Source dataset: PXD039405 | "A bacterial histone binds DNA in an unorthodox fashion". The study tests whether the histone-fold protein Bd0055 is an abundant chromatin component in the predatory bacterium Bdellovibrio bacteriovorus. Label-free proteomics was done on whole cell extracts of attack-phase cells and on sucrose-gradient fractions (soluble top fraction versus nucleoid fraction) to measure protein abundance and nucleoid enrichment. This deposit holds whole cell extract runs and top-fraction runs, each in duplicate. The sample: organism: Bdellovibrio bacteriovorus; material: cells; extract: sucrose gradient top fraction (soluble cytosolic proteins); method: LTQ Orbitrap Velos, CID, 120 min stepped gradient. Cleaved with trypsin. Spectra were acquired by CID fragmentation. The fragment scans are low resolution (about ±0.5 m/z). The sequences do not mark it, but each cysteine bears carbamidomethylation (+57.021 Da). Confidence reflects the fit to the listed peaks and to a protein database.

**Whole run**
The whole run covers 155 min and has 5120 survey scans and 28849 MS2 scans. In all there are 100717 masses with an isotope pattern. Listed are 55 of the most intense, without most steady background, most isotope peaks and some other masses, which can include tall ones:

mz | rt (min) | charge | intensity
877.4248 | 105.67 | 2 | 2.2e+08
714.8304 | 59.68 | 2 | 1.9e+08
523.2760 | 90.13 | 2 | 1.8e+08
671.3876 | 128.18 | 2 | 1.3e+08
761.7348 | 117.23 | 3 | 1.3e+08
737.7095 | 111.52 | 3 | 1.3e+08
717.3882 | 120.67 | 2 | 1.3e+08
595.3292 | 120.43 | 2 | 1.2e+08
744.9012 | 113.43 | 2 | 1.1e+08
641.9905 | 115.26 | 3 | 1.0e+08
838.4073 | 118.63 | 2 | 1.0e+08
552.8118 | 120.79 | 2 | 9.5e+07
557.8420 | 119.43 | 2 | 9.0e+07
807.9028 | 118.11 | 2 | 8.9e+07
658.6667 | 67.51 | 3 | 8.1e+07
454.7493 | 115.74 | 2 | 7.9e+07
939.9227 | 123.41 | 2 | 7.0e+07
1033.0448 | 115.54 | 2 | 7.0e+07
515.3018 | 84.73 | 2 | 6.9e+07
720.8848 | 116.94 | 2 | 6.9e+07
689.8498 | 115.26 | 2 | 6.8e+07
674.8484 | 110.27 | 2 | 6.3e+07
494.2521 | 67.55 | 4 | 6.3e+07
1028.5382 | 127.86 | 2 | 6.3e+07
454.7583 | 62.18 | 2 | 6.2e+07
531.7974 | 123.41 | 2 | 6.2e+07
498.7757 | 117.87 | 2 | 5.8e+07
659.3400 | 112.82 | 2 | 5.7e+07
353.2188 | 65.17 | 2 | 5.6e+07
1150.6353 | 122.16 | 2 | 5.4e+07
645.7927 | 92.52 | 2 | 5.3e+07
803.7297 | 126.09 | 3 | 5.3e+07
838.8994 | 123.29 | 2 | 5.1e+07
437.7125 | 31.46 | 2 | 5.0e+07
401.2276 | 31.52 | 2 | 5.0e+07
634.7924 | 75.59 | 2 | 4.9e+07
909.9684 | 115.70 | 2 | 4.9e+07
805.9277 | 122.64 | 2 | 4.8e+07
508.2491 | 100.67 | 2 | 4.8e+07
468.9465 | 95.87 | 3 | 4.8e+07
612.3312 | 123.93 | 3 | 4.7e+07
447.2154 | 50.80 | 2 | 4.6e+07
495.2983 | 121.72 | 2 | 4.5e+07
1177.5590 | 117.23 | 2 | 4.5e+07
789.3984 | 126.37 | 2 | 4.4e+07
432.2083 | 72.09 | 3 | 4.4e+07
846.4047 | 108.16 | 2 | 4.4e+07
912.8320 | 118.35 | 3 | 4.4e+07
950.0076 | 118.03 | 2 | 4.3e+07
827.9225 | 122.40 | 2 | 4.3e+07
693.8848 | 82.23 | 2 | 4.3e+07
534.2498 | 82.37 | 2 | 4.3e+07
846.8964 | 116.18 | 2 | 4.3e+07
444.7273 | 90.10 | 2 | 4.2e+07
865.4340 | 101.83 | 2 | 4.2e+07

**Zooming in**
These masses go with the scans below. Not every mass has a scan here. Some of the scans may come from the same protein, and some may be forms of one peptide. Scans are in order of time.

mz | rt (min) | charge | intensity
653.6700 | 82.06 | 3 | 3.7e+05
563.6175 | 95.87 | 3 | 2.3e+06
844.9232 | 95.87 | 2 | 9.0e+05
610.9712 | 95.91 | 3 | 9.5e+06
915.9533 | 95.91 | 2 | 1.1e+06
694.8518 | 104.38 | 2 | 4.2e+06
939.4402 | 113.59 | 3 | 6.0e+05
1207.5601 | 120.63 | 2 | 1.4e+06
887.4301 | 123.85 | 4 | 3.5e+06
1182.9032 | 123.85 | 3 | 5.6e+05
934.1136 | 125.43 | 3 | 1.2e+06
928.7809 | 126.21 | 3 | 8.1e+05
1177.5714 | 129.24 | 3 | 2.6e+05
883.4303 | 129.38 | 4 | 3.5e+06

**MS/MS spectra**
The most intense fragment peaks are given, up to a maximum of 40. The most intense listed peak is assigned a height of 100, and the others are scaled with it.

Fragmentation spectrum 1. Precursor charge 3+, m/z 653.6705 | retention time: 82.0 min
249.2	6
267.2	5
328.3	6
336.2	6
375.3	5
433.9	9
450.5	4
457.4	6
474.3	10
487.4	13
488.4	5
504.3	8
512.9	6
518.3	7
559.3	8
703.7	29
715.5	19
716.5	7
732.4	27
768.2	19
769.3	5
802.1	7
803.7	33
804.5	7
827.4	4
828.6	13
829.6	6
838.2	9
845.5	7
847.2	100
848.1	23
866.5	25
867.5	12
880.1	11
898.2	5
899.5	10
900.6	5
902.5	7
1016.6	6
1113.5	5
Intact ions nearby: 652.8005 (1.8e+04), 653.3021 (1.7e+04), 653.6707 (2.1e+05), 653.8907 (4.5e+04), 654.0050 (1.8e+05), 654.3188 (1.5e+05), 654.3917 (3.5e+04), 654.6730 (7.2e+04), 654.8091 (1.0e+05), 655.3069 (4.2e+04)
Possible identities:
#1 EHSAEYQSQALIDLARK: very strong
From: 2-methylcitrate dehydratase (Bd2500, Q6MKA6)
Ions assigned:
ion	m/z
b2-18	249.2
b2	267.2
b3-18	336.2
y8(2+)	450.5
y4	487.4
y4+i	488.4
y15-18(3+) or y15-17(3+)	559.3
y12(2+)	703.7
y6	715.5
y6+i	716.5
y13(2+)	768.2
y14(2+)	803.7
b7-18	827.4
y7	828.6
y7+i	829.6
b7	845.5
y15(2+)	847.2
y8	899.5
y8+i	900.6
b10-18	1113.5

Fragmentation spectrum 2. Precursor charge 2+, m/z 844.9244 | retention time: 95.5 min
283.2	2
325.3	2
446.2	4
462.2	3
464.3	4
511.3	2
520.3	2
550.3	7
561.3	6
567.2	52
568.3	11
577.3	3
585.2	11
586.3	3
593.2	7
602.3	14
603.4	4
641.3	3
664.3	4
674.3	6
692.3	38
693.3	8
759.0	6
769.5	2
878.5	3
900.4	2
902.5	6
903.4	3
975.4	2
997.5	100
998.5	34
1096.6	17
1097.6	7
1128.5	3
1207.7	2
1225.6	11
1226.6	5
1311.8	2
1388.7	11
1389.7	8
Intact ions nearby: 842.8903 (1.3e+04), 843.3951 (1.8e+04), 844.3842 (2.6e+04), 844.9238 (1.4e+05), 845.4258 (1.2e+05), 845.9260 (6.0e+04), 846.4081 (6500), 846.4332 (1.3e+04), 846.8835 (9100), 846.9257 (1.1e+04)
Possible identities:
#1 DGKYEVPLPEVGEEK: very strong
From: 2-methylcitrate dehydratase (Bd2500, Q6MKA6)
Ions assigned:
ion	m/z
b3-18	283.2
b4-18	446.2
y4	462.2
b4	464.3
y5	561.3
b5	593.2
a6	664.3
b6-18	674.3
b6	692.3
b6+i	693.3
y13(2+)	759.0
y7-18	769.5
y8	900.4
b8	902.5
b8+i	903.4
y9	997.5
y9+i	998.5
y10	1096.6
y10+i	1097.6
b10	1128.5
y11-18	1207.7
y11	1225.6
y11+i	1226.6
y12	1388.7
y12+i	1389.7

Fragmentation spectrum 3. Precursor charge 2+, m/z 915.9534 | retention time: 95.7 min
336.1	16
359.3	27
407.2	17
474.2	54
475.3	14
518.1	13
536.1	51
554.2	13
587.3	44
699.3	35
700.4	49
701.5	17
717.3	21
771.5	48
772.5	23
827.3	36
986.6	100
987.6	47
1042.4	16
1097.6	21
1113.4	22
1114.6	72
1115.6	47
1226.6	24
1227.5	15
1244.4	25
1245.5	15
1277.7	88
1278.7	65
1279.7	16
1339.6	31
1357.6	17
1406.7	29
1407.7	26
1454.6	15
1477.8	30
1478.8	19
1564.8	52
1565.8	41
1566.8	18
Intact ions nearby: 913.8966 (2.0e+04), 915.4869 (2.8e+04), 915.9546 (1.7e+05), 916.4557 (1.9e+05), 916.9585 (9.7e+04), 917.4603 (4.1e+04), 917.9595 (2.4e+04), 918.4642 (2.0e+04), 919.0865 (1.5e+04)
Compared with scan 1, this peptide measures about 128.10 Da lighter. Shifted by that mass: that scan's b7 to 717.3 (b6 here), y4 to 359.3 (y3 here), y6 to 587.3 (y5 here), y7 to 700.4 (y6 here), y8 to 771.5 (y7 here).
Possible identities:
#1 EHSAEYQSQALIDLAR: very strong
From: 2-methylcitrate dehydratase (Bd2500, Q6MKA6)
Ions assigned:
ion	m/z
b3-18	336.1
y3	359.3
b4-18	407.2
y4	474.2
y4+i	475.3
b5-18	536.1
b5	554.2
y5	587.3
b6-18	699.3
y6	700.4
y6+i	701.5
b6	717.3
y7	771.5
y7+i	772.5
b7-18	827.3
y9	986.6
y9+i	987.6
b9-18	1042.4
y10-17	1097.6
b10-18	1113.4
y10	1114.6
y10+i	1115.6
b11-18	1226.6
y11	1277.7
y11+i	1278.7
b12-18	1339.6
b12	1357.6
y12	1406.7
y12+i	1407.7
b13-18	1454.6
y13	1477.8
y13+i	1478.8
y14	1564.8
y14+i	1565.8

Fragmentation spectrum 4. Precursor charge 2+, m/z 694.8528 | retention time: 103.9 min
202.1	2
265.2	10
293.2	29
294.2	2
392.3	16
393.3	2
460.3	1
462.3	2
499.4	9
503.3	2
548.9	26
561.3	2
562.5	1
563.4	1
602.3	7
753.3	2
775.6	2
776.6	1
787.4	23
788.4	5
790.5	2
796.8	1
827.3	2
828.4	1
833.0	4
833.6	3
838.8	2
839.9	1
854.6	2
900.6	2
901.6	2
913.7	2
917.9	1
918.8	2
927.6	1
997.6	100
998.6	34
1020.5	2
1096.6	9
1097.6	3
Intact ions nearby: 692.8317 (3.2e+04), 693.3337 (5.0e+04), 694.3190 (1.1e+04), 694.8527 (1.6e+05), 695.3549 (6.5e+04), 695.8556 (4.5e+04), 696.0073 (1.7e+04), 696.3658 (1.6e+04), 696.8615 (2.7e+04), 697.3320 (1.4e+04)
Compared with scan 2, this peptide measures about 300.14 Da lighter. Recurring here: scan 2's y4, y5, y8, y9 and y10. Shifted by that mass: that scan's b5 to 293.2 (b2 here), b6 to 392.3 (b3 here), b8 to 602.3 (b5 here).
Possible identities:
#1 YEVPLPEVGEEK: very strong
From: 2-methylcitrate dehydratase (Bd2500, Q6MKA6)
Ions assigned:
ion	m/z
a2	265.2
b2	293.2
b3	392.3
b3+i	393.3
y4	462.3
y9(2+)	499.4
y10(2+)	548.9
y5	561.3
b5	602.3
y7	787.4
y7+i	788.4
y8	900.6
y9	997.6
y9+i	998.6
y10	1096.6
y10+i	1097.6

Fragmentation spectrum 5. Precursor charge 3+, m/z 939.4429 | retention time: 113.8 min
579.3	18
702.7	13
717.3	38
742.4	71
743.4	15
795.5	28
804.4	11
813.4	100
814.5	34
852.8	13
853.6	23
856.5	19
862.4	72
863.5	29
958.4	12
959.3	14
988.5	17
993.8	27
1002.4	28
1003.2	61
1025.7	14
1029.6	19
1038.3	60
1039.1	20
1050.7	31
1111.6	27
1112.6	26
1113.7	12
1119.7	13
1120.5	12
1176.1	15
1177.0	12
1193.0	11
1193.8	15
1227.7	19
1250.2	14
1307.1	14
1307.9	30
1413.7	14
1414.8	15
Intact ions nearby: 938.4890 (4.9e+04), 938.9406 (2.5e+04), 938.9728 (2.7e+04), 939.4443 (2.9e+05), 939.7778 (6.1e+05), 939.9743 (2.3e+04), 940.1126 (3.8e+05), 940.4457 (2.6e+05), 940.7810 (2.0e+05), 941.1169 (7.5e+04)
Possible identities:
#1 VM(ox)RGEGAPSPIYEGEDSVIAYM(ox)LDGK: very strong
From: 2-methylcitrate dehydratase (Bd2500, Q6MKA6)
Ions assigned:
ion	m/z
y5	579.3
b13(2+)	702.7
b7	717.3
y6	742.4
y6+i	743.4
b15(2+)	795.5
y7	813.4
y7+i	814.5
b16(2+)	852.8
y15(2+)	853.6
y17(2+)	958.4
b19(2+) or y18(2+)	1002.4
y9	1025.7
b20(2+)	1038.3
y19(2+)	1050.7
b11	1111.6
y10	1112.6
y10+i	1113.7
b21(2+)	1119.7
b22(2+)	1193.0
y11	1227.7
b24(2+)	1307.1
y13	1413.7
y13+i	1414.8

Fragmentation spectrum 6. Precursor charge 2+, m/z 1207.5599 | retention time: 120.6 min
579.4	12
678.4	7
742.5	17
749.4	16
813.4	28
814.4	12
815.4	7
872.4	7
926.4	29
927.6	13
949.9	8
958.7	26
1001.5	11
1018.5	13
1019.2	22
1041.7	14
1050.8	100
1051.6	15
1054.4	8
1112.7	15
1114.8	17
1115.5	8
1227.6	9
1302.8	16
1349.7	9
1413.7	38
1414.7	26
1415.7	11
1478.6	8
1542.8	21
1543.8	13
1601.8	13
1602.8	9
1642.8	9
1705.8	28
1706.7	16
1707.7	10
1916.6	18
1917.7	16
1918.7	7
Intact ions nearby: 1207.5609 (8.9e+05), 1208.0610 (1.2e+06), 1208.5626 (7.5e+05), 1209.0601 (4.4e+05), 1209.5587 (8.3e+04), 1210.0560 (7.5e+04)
Against scan 5, this peptide measures about 402.20 Da lighter. Recurring here: scan 5's y5, y6, y7, y10, y11, y13, y17(2+) and y19(2+).
Possible identities:
#1 GEGAPSPIYEGEDSVIAYM(ox)LDGK: very strong
From: 2-methylcitrate dehydratase (Bd2500, Q6MKA6)
Ions assigned:
ion	m/z
y5	579.4
y6	742.5
y7	813.4
y7+i	814.4
b9	872.4
y8	926.4
y8+i	927.6
y17(2+)	958.7
b10	1001.5
y19-18(2+)	1041.7
y19(2+)	1050.8
y10	1112.7
y21(2+)	1114.8
y11	1227.6
y13	1413.7
y13+i	1414.7
y14	1542.8
y14+i	1543.8
b16	1601.8
b16+i	1602.8
y15	1705.8
y15+i	1706.7

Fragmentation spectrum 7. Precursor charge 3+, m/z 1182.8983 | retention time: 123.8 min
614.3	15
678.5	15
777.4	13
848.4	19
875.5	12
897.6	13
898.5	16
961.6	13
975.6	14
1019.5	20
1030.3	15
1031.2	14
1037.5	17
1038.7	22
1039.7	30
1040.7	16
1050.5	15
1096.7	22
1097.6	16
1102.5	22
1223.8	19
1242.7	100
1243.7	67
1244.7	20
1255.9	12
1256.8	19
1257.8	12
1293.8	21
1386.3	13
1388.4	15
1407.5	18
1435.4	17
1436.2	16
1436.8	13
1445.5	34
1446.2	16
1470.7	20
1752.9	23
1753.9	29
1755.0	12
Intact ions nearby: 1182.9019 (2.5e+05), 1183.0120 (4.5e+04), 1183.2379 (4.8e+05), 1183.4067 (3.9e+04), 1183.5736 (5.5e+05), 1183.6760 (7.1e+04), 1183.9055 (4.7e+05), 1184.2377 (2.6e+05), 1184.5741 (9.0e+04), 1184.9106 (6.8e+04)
Possible identities:
#1 ELDYHDTYLAADYSHPADNIPAILAVAQQM(ox)GK: strong
From: 2-methylcitrate dehydratase (Bd2500, Q6MKA6)
Ions assigned:
ion	m/z
y13(2+) or y6	678.5
y7	777.4
y8	848.4
y9	961.6
b18-18(2+)	1030.3
b8	1037.5
b18(2+)	1039.7
b19(2+)	1096.7
y30(3+)	1102.5
y12	1242.7
y12+i	1243.7
y24(2+)	1255.9
b23(2+)	1293.8
b12	1407.5
b26(2+)	1435.4
y27(2+)	1445.5
b27(2+)	1470.7
y17	1752.9
y17+i	1753.9

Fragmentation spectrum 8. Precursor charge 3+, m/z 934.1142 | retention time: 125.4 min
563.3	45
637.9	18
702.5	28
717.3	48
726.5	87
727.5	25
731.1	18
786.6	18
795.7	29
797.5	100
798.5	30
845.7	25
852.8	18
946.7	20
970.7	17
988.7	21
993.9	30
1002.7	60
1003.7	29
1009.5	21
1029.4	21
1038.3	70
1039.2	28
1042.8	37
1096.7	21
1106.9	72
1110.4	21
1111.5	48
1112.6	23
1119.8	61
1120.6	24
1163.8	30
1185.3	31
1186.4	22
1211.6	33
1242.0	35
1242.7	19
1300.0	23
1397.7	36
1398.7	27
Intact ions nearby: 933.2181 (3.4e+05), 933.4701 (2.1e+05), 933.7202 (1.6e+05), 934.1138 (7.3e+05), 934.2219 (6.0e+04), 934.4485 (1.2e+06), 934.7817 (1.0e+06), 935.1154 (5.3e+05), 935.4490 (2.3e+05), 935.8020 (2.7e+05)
Relative to scan 5, the neutral mass is about 15.99 Da lighter. Recurring here: that scan's b7, b11, b13(2+), b15(2+), b20(2+) and b21(2+). Shifted by that mass, divided by the ion's charge: scan 5's b22(2+) to 1185.3, y5 to 563.3, y6 to 726.5, y7 to 797.5, y9 to 1009.5.
Possible identities:
#1 VM(ox)RGEGAPSPIYEGEDSVIAYMLDGK: very strong
From: 2-methylcitrate dehydratase (Bd2500, Q6MKA6)
Ions assigned:
ion	m/z
y5	563.3
b12(2+)	637.9
b13(2+)	702.5
b7	717.3
y6	726.5
y6+i	727.5
b14(2+)	731.1
b15-18(2+)	786.6
b15(2+)	795.7
y7	797.5
y7+i	798.5
y15(2+)	845.7
b19(2+)	1002.7
y9	1009.5
b20(2+)	1038.3
y19(2+)	1042.8
y10	1096.7
y21(2+)	1106.9
b11	1111.5
b11+i	1112.6
b21(2+)	1119.8
b22(2+)	1185.3
y11	1211.6
b23(2+)	1242.0
y13	1397.7
y13+i	1398.7

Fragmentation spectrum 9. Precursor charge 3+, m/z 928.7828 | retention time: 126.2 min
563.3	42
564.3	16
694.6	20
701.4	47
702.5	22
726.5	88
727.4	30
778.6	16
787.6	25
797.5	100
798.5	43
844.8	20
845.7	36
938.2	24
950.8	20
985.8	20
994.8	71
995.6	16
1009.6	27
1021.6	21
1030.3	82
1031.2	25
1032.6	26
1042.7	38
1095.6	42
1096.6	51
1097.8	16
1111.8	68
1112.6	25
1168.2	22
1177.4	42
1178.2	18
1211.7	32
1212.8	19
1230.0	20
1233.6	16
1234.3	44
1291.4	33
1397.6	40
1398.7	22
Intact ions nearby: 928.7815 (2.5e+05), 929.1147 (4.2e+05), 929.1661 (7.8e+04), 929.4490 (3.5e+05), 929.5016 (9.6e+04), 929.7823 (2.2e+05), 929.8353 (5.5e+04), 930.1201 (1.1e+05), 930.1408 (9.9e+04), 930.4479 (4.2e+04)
Compared with scan 8, this peptide measures about 15.99 Da lighter. The peaks in common include scan 8's y6, y7, y9, y10, y11, y13, y15(2+) and y19(2+). Moved by the same mass, divided by the ion's charge: that scan's b7 to 701.4, b11 to 1095.6, b13(2+) to 694.6, b15(2+) to 787.6, b19(2+) to 994.8.
Possible identities:
#1 VMRGEGAPSPIYEGEDSVIAYMLDGK: very strong
From: 2-methylcitrate dehydratase (Bd2500, Q6MKA6)
Ions assigned:
ion	m/z
y5	563.3
y5+i	564.3
b13(2+)	694.6
b7	701.4
b7+i	702.5
y6	726.5
y6+i	727.4
b15-18(2+)	778.6
b15(2+)	787.6
y7	797.5
y15(2+)	845.7
b18(2+)	938.2
y17(2+)	950.8
b19-18(2+) or y18-17(2+)	985.8
b19(2+)	994.8
y9	1009.6
b20(2+)	1030.3
y19(2+)	1042.7
b11	1095.6
y10	1096.6
y10+i	1097.8
b21(2+)	1111.8
b22-18(2+)	1168.2
b22(2+)	1177.4
y11	1211.7
y11+i	1212.8
b23(2+)	1233.6
b24(2+)	1291.4
y13	1397.6
y13+i	1398.7

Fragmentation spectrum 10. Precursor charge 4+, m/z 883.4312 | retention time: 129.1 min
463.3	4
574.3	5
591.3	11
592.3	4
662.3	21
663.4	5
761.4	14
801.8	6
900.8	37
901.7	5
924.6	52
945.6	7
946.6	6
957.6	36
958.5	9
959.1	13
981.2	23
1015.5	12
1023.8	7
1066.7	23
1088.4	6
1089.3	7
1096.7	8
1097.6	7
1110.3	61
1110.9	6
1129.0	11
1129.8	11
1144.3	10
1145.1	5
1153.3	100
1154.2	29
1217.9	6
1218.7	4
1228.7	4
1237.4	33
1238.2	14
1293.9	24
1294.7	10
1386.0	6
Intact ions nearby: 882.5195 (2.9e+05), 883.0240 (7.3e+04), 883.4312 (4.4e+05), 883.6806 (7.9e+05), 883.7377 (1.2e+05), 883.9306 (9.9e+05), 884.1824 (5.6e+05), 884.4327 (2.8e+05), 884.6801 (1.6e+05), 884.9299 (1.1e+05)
Compared with scan 7, the neutral mass is about 15.98 Da lighter. Recurring here: scan 7's b23(2+). Moved by the same mass: scan 7's y7 to 761.4, y9 to 945.6.
Possible identities:
#1 ELDYHDTYLAADYSHPADNIPAILAVAQQMGK: strong
From: 2-methylcitrate dehydratase (Bd2500, Q6MKA6)
Ions assigned:
ion	m/z
y4	463.3
y5-17	574.3
y5	591.3
y5+i	592.3
y6	662.3
y6+i	663.4
y7	761.4
b24(3+)	900.8
b25(3+)	924.6
y9	945.6
b26(3+)	957.6
y19(2+) or b27(3+)	981.2
b30(3+)	1110.3
y11	1129.8
b20-18(2+)	1144.3
b20(2+)	1153.3
b22(2+)	1237.4
b23(2+)	1293.9
b25(2+)	1386.0

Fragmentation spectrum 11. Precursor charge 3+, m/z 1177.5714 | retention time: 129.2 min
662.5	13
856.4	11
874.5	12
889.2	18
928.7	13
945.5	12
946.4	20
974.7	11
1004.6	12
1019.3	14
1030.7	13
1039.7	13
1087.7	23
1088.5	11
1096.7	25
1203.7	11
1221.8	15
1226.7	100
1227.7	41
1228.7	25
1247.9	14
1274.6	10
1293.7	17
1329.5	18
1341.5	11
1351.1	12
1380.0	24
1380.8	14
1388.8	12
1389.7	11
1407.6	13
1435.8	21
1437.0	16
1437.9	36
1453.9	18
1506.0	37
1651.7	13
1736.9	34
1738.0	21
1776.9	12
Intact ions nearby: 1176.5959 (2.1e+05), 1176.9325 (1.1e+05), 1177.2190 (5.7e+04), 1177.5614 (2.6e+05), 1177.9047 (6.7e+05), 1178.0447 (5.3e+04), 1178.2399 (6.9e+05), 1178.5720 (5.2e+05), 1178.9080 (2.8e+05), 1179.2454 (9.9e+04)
The same neutral mass as scan 10, at another charge and at about the same time. Shared peaks include scan 10's b23(2+), y6 and y9.
Possible identities:
#1 ELDYHDTYLAADYSHPADNIPAILAVAQQMGK: strong
From: 2-methylcitrate dehydratase (Bd2500, Q6MKA6)
Ions assigned:
ion	m/z
y6	662.5
b7-18	856.4
b7	874.5
y18-18(2+)	928.7
y9	945.5
b16(2+)	946.4
y28(3+)	1004.6
b18-18(2+)	1030.7
b18(2+)	1039.7
b19-18(2+)	1087.7
b19(2+)	1096.7
b10-18	1203.7
y12	1226.7
y12+i	1227.7
y24(2+)	1247.9
b11-18	1274.6
b23(2+)	1293.7
y25(2+)	1329.5
y26(2+)	1380.0
b12	1407.6
y14	1453.9
y28(2+)	1506.0
y17	1736.9
y17+i	1738.0
b15-18	1776.9

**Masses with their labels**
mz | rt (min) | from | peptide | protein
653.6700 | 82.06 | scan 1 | EHSAEYQSQALIDLARK | 2-methylcitrate dehydratase (Q6MKA6)
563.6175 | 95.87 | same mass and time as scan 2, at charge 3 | DGKYEVPLPEVGEEK | 2-methylcitrate dehydratase (Q6MKA6)
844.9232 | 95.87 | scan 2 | DGKYEVPLPEVGEEK | 2-methylcitrate dehydratase (Q6MKA6)
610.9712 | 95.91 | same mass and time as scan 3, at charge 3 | EHSAEYQSQALIDLAR | 2-methylcitrate dehydratase (Q6MKA6)
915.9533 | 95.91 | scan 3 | EHSAEYQSQALIDLAR | 2-methylcitrate dehydratase (Q6MKA6)
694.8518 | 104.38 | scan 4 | YEVPLPEVGEEK | 2-methylcitrate dehydratase (Q6MKA6)
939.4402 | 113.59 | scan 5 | VM(ox)RGEGAPSPIYEGEDSVIAYM(ox)LDGK | 2-methylcitrate dehydratase (Q6MKA6)
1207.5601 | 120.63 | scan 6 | GEGAPSPIYEGEDSVIAYM(ox)LDGK | 2-methylcitrate dehydratase (Q6MKA6)
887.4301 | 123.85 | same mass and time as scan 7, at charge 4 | ELDYHDTYLAADYSHPADNIPAILAVAQQM(ox)GK | 2-methylcitrate dehydratase (Q6MKA6)
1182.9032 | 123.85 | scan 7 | ELDYHDTYLAADYSHPADNIPAILAVAQQM(ox)GK | 2-methylcitrate dehydratase (Q6MKA6)
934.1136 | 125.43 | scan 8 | VM(ox)RGEGAPSPIYEGEDSVIAYMLDGK | 2-methylcitrate dehydratase (Q6MKA6)
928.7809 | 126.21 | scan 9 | VMRGEGAPSPIYEGEDSVIAYMLDGK | 2-methylcitrate dehydratase (Q6MKA6)
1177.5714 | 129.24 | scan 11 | ELDYHDTYLAADYSHPADNIPAILAVAQQMGK | 2-methylcitrate dehydratase (Q6MKA6)
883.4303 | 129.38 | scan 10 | ELDYHDTYLAADYSHPADNIPAILAVAQQMGK | 2-methylcitrate dehydratase (Q6MKA6)

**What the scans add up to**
- Scans 1, 2, 3, 4, 5, 6, 7, 8, 9, 10 and 11: 7 peptides of 2-methylcitrate dehydratase (Bd2500, Q6MKA6). These scans cover residues 105-136, 235-275 and 285-301 of its 502 residues.